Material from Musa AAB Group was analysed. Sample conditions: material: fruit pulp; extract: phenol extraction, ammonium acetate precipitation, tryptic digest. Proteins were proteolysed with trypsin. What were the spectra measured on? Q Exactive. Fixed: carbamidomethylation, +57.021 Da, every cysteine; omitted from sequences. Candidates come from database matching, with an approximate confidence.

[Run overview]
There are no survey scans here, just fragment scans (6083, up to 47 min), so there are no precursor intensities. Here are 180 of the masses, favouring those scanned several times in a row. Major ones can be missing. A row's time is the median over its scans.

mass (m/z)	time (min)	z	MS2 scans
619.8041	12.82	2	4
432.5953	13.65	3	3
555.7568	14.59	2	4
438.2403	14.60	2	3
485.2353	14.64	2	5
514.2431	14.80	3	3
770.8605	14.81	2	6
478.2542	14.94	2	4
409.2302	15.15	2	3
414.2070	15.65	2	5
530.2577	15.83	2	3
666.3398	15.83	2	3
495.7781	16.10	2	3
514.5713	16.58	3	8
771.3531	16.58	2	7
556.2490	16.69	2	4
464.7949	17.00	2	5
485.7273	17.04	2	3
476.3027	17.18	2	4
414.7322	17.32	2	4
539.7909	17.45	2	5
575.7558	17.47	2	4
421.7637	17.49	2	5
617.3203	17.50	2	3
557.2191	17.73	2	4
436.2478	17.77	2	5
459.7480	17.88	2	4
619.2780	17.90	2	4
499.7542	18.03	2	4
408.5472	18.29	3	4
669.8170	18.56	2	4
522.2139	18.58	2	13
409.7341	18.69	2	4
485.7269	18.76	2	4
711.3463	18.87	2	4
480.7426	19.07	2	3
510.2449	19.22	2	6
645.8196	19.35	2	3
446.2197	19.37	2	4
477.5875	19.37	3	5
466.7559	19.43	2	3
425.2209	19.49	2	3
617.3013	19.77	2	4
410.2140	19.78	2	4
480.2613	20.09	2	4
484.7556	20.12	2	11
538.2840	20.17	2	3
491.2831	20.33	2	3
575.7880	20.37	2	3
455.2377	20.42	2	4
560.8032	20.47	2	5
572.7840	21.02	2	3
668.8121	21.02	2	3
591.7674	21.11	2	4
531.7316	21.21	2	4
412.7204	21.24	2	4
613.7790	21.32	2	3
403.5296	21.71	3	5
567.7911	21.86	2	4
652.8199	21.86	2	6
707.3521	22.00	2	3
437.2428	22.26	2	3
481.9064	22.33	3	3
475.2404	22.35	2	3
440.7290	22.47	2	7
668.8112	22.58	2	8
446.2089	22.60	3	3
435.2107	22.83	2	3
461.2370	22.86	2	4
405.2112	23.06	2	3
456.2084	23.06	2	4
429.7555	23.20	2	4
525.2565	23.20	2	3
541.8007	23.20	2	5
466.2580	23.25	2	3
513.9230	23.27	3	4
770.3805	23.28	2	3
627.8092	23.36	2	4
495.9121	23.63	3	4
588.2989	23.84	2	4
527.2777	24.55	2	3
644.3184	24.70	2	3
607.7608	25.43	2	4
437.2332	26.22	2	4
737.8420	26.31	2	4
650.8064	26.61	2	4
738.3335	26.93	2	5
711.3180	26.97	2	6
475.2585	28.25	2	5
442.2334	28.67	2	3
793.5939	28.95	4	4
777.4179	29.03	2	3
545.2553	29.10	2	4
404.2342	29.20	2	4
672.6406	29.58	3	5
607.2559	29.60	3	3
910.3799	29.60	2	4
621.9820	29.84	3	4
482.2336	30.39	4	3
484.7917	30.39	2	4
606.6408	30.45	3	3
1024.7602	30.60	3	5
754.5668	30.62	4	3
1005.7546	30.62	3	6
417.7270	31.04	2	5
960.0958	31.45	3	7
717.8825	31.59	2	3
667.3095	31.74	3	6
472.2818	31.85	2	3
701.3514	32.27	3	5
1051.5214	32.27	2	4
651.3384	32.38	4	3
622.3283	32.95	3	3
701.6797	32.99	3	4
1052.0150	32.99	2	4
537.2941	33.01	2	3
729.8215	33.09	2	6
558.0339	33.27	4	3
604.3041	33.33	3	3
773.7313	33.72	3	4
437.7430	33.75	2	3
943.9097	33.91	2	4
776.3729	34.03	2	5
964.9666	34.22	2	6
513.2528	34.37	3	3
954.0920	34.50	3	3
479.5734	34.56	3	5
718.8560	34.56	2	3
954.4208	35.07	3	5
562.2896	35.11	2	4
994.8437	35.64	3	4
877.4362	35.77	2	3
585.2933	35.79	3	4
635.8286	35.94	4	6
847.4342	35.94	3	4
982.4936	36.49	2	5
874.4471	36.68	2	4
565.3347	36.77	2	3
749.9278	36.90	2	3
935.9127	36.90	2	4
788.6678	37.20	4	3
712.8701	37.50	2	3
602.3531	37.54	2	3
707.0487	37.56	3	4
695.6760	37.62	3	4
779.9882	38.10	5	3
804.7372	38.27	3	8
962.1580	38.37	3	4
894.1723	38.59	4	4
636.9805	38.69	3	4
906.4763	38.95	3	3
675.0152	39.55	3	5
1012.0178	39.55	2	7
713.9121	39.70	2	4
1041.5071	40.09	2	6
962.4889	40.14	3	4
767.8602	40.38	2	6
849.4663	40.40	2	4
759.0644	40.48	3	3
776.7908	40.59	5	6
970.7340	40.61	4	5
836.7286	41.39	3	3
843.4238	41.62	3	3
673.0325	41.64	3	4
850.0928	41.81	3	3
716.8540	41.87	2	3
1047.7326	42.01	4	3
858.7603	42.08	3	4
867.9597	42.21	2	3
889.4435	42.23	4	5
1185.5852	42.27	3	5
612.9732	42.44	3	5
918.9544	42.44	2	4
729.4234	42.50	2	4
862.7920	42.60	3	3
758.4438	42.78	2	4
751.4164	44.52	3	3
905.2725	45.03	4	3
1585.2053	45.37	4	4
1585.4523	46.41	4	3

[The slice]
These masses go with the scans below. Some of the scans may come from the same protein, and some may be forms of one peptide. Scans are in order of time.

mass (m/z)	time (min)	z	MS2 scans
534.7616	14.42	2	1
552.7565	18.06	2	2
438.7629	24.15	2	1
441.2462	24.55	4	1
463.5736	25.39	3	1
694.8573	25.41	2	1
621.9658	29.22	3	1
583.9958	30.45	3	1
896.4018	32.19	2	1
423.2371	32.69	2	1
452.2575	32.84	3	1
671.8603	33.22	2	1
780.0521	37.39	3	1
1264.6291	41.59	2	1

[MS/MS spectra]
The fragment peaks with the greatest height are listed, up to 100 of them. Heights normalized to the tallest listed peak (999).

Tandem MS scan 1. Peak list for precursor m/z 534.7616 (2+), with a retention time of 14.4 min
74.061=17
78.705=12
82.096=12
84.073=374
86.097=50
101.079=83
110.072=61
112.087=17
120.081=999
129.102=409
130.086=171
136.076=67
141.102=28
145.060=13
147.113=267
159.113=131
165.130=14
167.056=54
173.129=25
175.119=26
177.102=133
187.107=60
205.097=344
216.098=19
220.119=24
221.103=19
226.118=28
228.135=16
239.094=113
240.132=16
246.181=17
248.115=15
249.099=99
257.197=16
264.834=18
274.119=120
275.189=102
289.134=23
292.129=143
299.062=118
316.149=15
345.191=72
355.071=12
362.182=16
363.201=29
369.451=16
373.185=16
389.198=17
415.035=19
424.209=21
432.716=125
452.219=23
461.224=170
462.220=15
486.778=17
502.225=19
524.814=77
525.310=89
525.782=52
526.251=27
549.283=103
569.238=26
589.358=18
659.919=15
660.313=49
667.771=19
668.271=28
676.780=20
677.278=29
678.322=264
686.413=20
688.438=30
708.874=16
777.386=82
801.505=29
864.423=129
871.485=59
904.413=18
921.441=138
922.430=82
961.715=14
Proposed peptide: FGSVENCKK 99%
From: (wild Malaysian banana) hypothetical protein (GSMUA_17390.1, A0A804L5I2, Musa acuminata)
Peak identities: 120.08 is immonium F, 129.10 is y1-H2O, 130.09 is y1-NH3, 145.06 is internal GS, 147.11 is y1, 159.11 is internal SV-CO, 177.10 is a2, 187.11 is internal SV, 205.10 is b2, 257.20 is y2-H2O, 274.12 is b3-H2O, 289.13 is internal CK, 292.13 is b3, 316.15 is internal SVE, 373.19 is b4-H2O, 389.20 is y6^2, 432.72 is y7^2, 452.22 is y8-H2O^2, 461.22 is y8^2, 502.23 is b5-H2O, 526.25 is precursor-NH3^2, 549.28 is y4, 660.31 is y5-H2O, 678.32 is y5, 777.39 is y6, 864.42 is y7, 921.44 is y8

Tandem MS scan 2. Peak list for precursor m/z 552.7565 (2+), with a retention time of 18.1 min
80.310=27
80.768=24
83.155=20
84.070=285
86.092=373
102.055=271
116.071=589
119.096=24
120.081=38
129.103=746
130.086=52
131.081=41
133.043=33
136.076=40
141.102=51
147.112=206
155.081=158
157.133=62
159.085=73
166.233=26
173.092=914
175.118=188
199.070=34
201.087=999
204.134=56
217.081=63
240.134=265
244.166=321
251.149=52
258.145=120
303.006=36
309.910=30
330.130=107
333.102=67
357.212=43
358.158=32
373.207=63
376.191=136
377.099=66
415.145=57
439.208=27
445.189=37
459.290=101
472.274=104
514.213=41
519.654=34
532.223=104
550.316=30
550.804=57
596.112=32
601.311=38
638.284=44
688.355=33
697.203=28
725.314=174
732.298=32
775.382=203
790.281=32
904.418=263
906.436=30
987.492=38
Proposed peptide: AEESSEVEKP 99%
From: (wild Malaysian banana) hypothetical protein (GSMUA_17390.1, A0A804L5I2, Musa acuminata)
Peak identities: 102.06 is immonium E, 116.07 is y1, 173.09 is a2, 199.07 is internal ES-H2O, 201.09 is b2, 217.08 is internal ES, 240.13 is internal EK-H2O, 244.17 is y2, 258.15 is internal EK, 330.13 is b3, 357.21 is internal VEK, 358.16 is internal EVE, 373.21 is y3, 445.19 is internal SEVE, 472.27 is y4, 601.31 is y5, 688.36 is y6, 732.30 is b7, 775.38 is y7, 904.42 is y8

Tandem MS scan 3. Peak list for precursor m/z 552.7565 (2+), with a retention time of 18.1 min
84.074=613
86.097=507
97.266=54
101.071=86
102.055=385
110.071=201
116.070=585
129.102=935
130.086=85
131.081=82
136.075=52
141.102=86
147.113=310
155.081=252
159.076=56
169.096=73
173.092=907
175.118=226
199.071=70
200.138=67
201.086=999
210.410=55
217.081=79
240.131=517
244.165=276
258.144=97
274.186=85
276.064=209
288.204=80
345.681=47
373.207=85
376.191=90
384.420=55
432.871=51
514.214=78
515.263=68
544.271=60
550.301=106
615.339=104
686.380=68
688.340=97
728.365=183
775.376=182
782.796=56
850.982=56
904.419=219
Same precursor as scan 2 and at about the same time. Shared peaks include that scan's b2, y1, y2, y3, y7 and y8.
Proposed peptide: AEESSEVEKP 99%
From: (wild Malaysian banana) hypothetical protein (GSMUA_17390.1, A0A804L5I2, Musa acuminata)
Peak identities: 102.06 is immonium E, 116.07 is y1, 173.09 is a2, 201.09 is b2, 244.17 is y2, 373.21 is y3, 775.38 is y7, 904.42 is y8

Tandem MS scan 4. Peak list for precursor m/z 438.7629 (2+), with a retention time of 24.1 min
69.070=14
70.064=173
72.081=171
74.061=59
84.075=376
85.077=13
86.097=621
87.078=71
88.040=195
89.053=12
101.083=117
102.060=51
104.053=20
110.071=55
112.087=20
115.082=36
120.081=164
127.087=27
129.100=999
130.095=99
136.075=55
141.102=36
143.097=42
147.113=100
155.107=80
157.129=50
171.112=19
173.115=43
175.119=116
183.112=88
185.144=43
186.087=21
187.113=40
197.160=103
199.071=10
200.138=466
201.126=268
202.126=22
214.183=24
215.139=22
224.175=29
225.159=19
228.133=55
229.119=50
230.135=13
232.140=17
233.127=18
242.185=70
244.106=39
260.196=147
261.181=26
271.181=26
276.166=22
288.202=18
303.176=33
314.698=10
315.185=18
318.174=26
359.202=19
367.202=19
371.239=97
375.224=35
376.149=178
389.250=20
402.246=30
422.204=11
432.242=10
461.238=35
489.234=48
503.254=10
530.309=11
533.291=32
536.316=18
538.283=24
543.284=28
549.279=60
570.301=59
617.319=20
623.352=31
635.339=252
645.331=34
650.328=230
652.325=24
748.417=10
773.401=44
Proposed peptide: KIPYDIK 99%
From: (wild Malaysian banana) hypothetical protein (GSMUA_02300.1, A0A804LAX4, Musa acuminata)
Peak identities: 70.06 is immonium P, 86.10 is immonium L/I, 88.04 is immonium D, 129.10 is y1-H2O, 136.08 is immonium Y, 147.11 is y1, 224.18 is b2-H2O, 225.16 is b2-NH3, 242.19 is b2, 260.20 is y2, 318.17 is y5^2, 375.22 is y3, 376.15 is internal PYD, 489.23 is internal IPYD, 538.28 is y4, 617.32 is b5, 635.34 is y5, 748.42 is y6

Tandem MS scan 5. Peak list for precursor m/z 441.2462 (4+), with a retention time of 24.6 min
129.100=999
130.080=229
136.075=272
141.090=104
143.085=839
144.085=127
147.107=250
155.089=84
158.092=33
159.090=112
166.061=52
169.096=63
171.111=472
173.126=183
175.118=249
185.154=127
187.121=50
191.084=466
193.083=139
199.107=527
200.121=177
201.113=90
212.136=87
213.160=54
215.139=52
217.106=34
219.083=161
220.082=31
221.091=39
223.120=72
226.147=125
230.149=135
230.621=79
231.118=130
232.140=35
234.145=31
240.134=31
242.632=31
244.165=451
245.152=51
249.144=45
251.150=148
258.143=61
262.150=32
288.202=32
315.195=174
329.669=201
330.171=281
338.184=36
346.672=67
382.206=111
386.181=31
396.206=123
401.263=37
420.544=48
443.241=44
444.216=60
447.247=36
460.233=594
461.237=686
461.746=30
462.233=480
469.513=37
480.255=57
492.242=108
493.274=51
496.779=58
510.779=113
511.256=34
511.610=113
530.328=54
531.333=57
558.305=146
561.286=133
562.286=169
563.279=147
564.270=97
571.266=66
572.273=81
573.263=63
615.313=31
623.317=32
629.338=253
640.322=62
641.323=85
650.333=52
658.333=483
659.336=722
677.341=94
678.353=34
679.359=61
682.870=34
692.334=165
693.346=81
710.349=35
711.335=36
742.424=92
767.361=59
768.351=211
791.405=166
Proposed peptide: TKPAKEEHVIAGWAPK 90%
From: (wild Malaysian banana) hypothetical protein (GSMUA_02300.1, A0A804LAX4, Musa acuminata)
Peak identities: 159.09 is immonium W, 212.14 is b2-H2O, 230.15 is b2, 242.63 is y4-NH3^2, 244.17 is y2, 461.24 is b8^2, 510.78 is b9^2, 511.61 is y14^3, 558.31 is y5, 629.34 is y6, 682.87 is y12^2, 742.42 is y7

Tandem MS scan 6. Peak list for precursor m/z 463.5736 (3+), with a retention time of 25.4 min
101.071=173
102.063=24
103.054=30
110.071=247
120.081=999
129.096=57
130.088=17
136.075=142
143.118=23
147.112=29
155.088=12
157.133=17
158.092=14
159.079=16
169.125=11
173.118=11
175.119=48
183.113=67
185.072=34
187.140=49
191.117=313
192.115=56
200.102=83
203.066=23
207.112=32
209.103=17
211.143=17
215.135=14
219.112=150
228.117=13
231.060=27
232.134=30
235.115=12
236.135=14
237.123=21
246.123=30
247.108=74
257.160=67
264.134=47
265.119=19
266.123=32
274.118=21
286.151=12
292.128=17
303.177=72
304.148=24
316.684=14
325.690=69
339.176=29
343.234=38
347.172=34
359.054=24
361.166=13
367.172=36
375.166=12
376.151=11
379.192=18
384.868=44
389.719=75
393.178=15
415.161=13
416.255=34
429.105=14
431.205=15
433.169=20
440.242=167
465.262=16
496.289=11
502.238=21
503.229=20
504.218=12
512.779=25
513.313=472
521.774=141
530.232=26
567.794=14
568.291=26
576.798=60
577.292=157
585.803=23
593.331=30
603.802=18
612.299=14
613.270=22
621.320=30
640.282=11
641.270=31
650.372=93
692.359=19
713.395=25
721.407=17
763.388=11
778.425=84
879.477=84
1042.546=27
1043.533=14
Proposed peptide: FAQYTGAHPIAGR 99%
From: Small ribosomal subunit protein uS2 (GSMUA_298870.1, A0A804HUB9, Musa acuminata)
Peak identities: 101.07 is immonium Q, 110.07 is immonium H, 120.08 is immonium F, 136.08 is immonium Y, 158.09 is y1-NH3, 175.12 is y1, 191.12 is a2, 200.10 is internal AQ, 209.10 is internal AH, 211.14 is internal PI, 219.11 is b2, 237.12 is internal YT-CO, 247.11 is internal YT-H2O, 257.16 is y5^2, 264.13 is internal QY-CO, 265.12 is internal YT, 266.12 is internal GAH, 286.15 is y3-NH3, 292.13 is internal QY, 303.18 is y3, 325.69 is y6^2, 347.17 is b3, 367.17 is internal TGAH, 375.17 is internal QYT-H2O, 389.72 is y8^2, 393.18 is internal QYT, 440.24 is y9^2, 496.29 is y5-NH3, 513.31 is y5, 521.77 is y10^2, 576.80 is y11-H2O^2, 577.29 is y11-NH3^2, 585.80 is y11^2, 621.32 is y12^2, 650.37 is y6, 721.41 is y7, 778.43 is y8, 879.48 is y9, 1042.55 is y10

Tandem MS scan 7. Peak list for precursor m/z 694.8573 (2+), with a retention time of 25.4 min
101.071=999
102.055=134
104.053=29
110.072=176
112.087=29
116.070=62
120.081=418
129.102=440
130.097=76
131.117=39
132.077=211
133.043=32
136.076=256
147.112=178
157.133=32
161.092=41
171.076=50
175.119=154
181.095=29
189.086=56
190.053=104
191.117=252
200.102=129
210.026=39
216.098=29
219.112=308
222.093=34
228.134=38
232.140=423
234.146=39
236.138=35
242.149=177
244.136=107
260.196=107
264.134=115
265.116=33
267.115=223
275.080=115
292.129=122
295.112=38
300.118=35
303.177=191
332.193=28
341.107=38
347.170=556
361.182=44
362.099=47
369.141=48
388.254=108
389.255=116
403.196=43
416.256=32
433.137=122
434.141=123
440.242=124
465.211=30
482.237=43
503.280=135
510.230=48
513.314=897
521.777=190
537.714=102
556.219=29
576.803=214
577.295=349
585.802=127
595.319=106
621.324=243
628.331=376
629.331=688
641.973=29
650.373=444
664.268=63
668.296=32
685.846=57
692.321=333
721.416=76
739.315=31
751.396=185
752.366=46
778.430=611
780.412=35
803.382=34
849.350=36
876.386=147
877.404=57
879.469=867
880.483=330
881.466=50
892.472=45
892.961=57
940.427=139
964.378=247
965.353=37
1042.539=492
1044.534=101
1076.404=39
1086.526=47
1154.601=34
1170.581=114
The same neutral mass as scan 6, at another charge and at about the same time. The peaks in common include that scan's y7, y8, y9, y9^2, y10, y10^2, y11^2 and y12^2.
Proposed peptide: FAQYTGAHPIAGR 99%
From: Small ribosomal subunit protein uS2 (GSMUA_298870.1, A0A804HUB9, Musa acuminata)
Peak identities: 101.07 is immonium Q, 110.07 is immonium H, 112.09 is immonium R-NH3, 120.08 is immonium F, 136.08 is immonium Y, 175.12 is y1, 191.12 is a2, 200.10 is internal AQ, 219.11 is b2, 232.14 is y2, 242.15 is internal IAG, 264.13 is internal QY-CO, 265.12 is internal YT, 292.13 is internal QY, 303.18 is y3, 347.17 is b3, 416.26 is y4, 440.24 is y9^2, 482.24 is a4, 510.23 is b4, 513.31 is y5, 521.78 is y10^2, 576.80 is y11-H2O^2, 577.30 is y11-NH3^2, 585.80 is y11^2, 621.32 is y12^2, 650.37 is y6, 668.30 is b6, 685.85 is precursor-H2O^2, 721.42 is y7, 778.43 is y8, 876.39 is b8, 879.47 is y9, 1042.54 is y10, 1086.53 is b10, 1170.58 is y11

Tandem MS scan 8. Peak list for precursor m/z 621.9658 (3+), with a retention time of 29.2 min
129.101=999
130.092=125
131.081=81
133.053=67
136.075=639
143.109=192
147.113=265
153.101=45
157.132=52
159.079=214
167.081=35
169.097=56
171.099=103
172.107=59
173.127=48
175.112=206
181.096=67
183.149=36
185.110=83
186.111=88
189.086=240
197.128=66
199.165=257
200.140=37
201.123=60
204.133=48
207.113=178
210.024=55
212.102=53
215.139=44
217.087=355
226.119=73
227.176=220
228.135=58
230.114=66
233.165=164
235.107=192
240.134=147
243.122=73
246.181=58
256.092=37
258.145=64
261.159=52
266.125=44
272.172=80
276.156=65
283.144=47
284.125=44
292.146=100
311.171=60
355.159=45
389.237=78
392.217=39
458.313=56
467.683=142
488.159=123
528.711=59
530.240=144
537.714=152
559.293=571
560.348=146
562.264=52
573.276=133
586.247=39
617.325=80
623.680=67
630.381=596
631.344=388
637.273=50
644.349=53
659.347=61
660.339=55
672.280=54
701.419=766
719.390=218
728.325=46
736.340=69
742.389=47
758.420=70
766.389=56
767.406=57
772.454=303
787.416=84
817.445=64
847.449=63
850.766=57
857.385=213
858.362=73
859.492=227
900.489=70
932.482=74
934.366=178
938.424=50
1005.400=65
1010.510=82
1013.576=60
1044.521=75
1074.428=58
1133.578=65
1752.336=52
Proposed peptide: SEEKESEDASAAAGLLEK 90%
From: (wild Malaysian banana) hypothetical protein (GSMUA_17390.1, A0A804L5I2, Musa acuminata)
Peak identities: 129.10 is y1-H2O, 147.11 is y1, 189.09 is a2, 212.10 is internal ASA-H2O, 230.11 is internal ASA, 258.15 is y2-H2O, 276.16 is y2, 389.24 is y3, 467.68 is b8^2, 537.71 is b10-H2O^2, 630.38 is y6, 672.28 is b6-H2O, 701.42 is y7, 772.45 is y8, 859.49 is y9, 934.37 is b8, 1005.40 is b9, 1074.43 is b10-H2O

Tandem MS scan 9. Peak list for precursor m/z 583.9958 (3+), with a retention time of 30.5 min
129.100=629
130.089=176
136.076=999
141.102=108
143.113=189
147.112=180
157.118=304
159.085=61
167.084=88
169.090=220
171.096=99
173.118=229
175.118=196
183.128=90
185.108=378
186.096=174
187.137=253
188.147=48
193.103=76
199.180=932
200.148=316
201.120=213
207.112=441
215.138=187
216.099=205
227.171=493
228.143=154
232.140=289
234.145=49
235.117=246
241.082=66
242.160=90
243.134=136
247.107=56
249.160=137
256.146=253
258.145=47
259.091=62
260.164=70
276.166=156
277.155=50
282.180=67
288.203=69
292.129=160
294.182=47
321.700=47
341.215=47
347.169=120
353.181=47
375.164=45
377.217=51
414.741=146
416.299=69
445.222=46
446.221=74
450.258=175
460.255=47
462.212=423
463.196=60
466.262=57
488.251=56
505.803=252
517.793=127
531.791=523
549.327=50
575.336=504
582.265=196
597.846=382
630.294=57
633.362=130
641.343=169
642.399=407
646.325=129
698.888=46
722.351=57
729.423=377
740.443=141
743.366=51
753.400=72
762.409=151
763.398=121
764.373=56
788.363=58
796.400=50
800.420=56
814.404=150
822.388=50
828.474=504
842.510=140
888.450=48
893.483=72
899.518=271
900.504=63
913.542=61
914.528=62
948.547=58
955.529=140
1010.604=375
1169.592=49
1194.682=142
Proposed peptide: LLEEAPSPALSPELRK 99%
From: Biotin carboxylase (GSMUA_114780.1, A0A804IMW4, Musa acuminata)
Peak identities: 130.09 is y1-NH3, 147.11 is y1, 199.18 is a2, 282.18 is internal PAL, 321.70 is y5^2, 353.18 is internal APSP, 416.30 is y3, 505.80 is y9^2, 549.33 is y10^2, 597.85 is y11^2, 633.36 is y12^2, 642.40 is y5, 729.42 is y6, 753.40 is y14-H2O^2, 762.41 is y14^2, 842.51 is y7, 913.54 is y8, 1010.60 is y9, 1194.68 is y11

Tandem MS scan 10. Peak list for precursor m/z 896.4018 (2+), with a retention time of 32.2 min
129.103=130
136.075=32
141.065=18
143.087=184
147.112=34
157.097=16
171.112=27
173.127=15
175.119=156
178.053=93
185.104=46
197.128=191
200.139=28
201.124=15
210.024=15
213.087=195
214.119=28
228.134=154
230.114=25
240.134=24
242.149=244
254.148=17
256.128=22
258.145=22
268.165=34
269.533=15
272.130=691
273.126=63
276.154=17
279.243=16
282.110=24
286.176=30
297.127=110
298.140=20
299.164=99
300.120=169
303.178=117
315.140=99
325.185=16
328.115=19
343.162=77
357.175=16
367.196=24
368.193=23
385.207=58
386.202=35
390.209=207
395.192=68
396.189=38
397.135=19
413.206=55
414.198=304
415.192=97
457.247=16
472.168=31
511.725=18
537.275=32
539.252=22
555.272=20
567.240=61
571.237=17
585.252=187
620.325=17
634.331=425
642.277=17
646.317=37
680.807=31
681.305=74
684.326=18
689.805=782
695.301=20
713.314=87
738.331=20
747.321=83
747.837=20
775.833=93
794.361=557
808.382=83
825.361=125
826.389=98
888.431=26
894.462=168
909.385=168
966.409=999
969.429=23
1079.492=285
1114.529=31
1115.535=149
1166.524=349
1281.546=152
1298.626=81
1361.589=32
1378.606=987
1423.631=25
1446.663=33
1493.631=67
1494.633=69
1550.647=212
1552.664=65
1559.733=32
Proposed peptide: AAVGDPDSLGDCPFSQR 99%
From: (wild Malaysian banana) hypothetical protein (GSMUA_02300.1, A0A804LAX4, Musa acuminata)
Peak identities: 129.10 is internal VG-CO, 157.10 is internal VG, 171.11 is internal AV, 173.13 is internal SL-CO, 175.12 is y1, 201.12 is internal SL, 213.09 is internal DP, 228.13 is internal AVG, 240.13 is internal SLG-H2O, 242.15 is b3, 258.15 is internal SLG, 282.11 is internal PDS-H2O, 300.12 is internal PDS, 303.18 is y2, 328.12 is internal DPD, 343.16 is internal AVGD, 386.20 is a5, 390.21 is y3, 396.19 is b5-H2O, 413.21 is internal PDSL, 414.20 is b5, 537.28 is y4, 585.25 is internal PDSLGD, 634.33 is y5, 680.81 is y12-H2O^2, 689.81 is y12^2, 695.30 is b8-H2O, 713.31 is b8, 747.32 is y13^2, 775.83 is y14^2, 794.36 is y6, 808.38 is b9-H2O, 825.36 is y15^2, 826.39 is b9, 909.39 is y7, 966.41 is y8, 1079.49 is y9, 1166.52 is y10, 1281.55 is y11, 1361.59 is y12-NH3, 1378.61 is y12, 1493.63 is y13, 1494.63 is y13 M+1, 1550.65 is y14

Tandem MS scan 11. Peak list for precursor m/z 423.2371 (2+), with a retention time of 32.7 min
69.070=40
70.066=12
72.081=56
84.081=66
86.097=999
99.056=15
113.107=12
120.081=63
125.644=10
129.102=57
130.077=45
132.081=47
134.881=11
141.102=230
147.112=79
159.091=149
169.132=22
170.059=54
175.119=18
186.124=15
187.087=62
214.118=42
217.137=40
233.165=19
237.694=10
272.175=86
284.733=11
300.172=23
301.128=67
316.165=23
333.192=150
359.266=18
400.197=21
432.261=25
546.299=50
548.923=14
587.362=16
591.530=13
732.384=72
Proposed peptide: no reliable match

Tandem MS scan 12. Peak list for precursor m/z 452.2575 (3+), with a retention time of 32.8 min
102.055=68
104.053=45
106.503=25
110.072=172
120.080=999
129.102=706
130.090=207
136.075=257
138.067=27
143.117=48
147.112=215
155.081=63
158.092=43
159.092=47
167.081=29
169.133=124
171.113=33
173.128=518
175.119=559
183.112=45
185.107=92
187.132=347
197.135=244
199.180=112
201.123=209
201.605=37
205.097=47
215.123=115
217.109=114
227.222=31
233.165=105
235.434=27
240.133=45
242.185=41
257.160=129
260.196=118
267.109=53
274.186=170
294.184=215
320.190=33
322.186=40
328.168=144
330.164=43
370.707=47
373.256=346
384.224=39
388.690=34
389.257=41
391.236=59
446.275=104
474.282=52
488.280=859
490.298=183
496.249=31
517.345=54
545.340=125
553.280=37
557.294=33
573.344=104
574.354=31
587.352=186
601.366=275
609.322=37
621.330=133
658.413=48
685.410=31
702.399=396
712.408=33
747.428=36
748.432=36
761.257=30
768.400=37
Proposed peptide: LAHEIGFPVMIK 99%
From: Biotin carboxylase (GSMUA_114780.1, A0A804IMW4, Musa acuminata)
Peak identities: 102.06 is immonium E, 104.05 is immonium M, 110.07 is immonium H, 120.08 is immonium F, 129.10 is y1-H2O, 147.11 is y1, 242.19 is y2-H2O, 260.20 is y2, 294.18 is y5^2, 322.19 is b3, 328.17 is internal PVM, 391.24 is y3, 490.30 is y4, 587.35 is y5, 621.33 is b6, 768.40 is b7

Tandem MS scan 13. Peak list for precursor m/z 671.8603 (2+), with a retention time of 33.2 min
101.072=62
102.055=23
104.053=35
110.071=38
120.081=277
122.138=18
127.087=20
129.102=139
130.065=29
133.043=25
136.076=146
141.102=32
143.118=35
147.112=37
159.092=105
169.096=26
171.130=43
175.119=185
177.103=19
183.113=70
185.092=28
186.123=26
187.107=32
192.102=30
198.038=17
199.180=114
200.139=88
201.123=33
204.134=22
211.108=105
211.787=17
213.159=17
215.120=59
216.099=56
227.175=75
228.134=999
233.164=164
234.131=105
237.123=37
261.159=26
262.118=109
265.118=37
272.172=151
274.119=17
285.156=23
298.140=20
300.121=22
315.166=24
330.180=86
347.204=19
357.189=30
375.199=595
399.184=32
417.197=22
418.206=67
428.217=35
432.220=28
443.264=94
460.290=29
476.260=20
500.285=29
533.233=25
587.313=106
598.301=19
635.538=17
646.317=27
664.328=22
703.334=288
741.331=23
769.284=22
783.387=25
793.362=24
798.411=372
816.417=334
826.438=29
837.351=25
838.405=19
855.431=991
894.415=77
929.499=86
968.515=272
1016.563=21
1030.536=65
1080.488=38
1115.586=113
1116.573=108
Proposed peptide: INFIGPNPDSIR 99%
From: Biotin carboxylase (GSMUA_114780.1, A0A804IMW4, Musa acuminata)
Peak identities: 120.08 is immonium F, 175.12 is y1, 183.11 is internal SI-H2O, 200.14 is a2, 201.12 is internal SI, 211.11 is b2-NH3, 228.13 is b2, 233.16 is internal FI-CO, 261.16 is internal FI, 262.12 is internal NF, 300.12 is internal PDS, 347.20 is a3, 357.19 is b3-H2O, 375.20 is b3, 428.22 is y8^2, 587.31 is y5, 798.41 is y7, 838.41 is y8-NH3, 855.43 is y8, 968.52 is y9, 1115.59 is y10

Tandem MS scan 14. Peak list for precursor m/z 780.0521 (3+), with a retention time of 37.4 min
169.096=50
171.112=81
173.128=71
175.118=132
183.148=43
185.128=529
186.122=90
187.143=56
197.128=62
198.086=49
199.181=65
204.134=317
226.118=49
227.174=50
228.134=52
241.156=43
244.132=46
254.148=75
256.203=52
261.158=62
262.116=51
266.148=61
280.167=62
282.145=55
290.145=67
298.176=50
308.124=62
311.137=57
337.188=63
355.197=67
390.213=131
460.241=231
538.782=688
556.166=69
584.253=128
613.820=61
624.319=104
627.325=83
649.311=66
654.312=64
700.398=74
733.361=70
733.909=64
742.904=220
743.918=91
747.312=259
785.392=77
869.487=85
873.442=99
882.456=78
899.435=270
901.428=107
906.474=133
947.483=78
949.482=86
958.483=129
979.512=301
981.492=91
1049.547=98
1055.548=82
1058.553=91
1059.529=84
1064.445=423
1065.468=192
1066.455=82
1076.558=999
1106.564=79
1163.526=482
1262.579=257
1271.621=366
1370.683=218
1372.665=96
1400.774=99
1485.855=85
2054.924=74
Proposed peptide: MDSHIYPGYVVPPSYDSLLGK 90%
From: Biotin carboxylase (GSMUA_114780.1, A0A804IMW4, Musa acuminata)
Peak identities: 186.12 is y2-H2O, 204.13 is y2, 282.15 is internal PPS, 538.78 is y10^2, 584.25 is b5, 747.31 is b6, 882.46 is y8, 979.51 is y9, 1058.55 is y10-H2O, 1059.53 is y10-NH3, 1064.45 is b9, 1076.56 is y10, 1163.53 is b10, 1262.58 is b11

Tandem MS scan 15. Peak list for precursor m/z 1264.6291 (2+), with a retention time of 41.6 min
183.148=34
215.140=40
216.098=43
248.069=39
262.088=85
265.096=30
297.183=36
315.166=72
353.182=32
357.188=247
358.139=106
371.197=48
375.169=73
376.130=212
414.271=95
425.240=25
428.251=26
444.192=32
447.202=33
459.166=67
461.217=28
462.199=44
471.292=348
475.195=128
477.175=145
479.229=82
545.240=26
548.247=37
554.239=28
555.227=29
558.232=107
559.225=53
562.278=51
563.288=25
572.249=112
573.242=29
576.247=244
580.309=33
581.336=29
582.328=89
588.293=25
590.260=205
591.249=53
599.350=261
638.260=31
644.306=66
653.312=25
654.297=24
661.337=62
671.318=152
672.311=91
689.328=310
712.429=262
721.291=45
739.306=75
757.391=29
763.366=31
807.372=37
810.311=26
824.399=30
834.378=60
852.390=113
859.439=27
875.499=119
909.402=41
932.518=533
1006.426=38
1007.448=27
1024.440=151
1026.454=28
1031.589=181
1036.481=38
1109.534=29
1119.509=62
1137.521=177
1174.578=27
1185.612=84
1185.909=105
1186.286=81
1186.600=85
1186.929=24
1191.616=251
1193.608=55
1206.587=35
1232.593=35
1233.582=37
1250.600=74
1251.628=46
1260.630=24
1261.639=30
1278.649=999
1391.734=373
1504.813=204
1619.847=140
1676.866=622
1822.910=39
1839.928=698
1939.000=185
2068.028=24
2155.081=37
Proposed peptide: unassigned

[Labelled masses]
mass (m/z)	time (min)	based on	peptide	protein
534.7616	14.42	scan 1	FGSVENCKK	(wild Malaysian banana) hypothetical protein (A0A804L5I2)
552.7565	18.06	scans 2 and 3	AEESSEVEKP	(wild Malaysian banana) hypothetical protein (A0A804L5I2)
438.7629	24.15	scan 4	KIPYDIK	(wild Malaysian banana) hypothetical protein (A0A804LAX4)
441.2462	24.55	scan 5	TKPAKEEHVIAGWAPK	(wild Malaysian banana) hypothetical protein (A0A804LAX4)
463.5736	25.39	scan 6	FAQYTGAHPIAGR	Small ribosomal subunit protein uS2 (A0A804HUB9)
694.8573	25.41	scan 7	FAQYTGAHPIAGR	Small ribosomal subunit protein uS2 (A0A804HUB9)
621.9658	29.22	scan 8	SEEKESEDASAAAGLLEK	(wild Malaysian banana) hypothetical protein (A0A804L5I2)
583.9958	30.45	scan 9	LLEEAPSPALSPELRK	Biotin carboxylase (A0A804IMW4)
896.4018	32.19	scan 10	AAVGDPDSLGDCPFSQR	(wild Malaysian banana) hypothetical protein (A0A804LAX4)
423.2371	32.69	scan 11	unknown	-
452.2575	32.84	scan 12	LAHEIGFPVMIK	Biotin carboxylase (A0A804IMW4)
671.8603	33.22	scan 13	INFIGPNPDSIR	Biotin carboxylase (A0A804IMW4)
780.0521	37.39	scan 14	MDSHIYPGYVVPPSYDSLLGK	Biotin carboxylase (A0A804IMW4)
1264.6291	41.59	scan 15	unknown	-

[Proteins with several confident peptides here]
- Scans 1, 2, 3 and 8: 3 peptides of (wild Malaysian banana) hypothetical protein (GSMUA_17390.1, A0A804L5I2, Musa acuminata). These scans cover residues 136-144, 159-176 and 198-207 of its 207 residues.
- Scans 4, 5 and 10: 3 peptides of (wild Malaysian banana) hypothetical protein (GSMUA_02300.1, A0A804LAX4, Musa acuminata). These scans cover residues 13-29, 38-44 and 200-215 of its 218 residues.
- Scans 9, 12, 13 and 14: 4 peptides of Biotin carboxylase (GSMUA_114780.1, A0A804IMW4, Musa acuminata). These scans cover residues 167-178, 214-225, 305-320 and 435-455 of its 531 residues.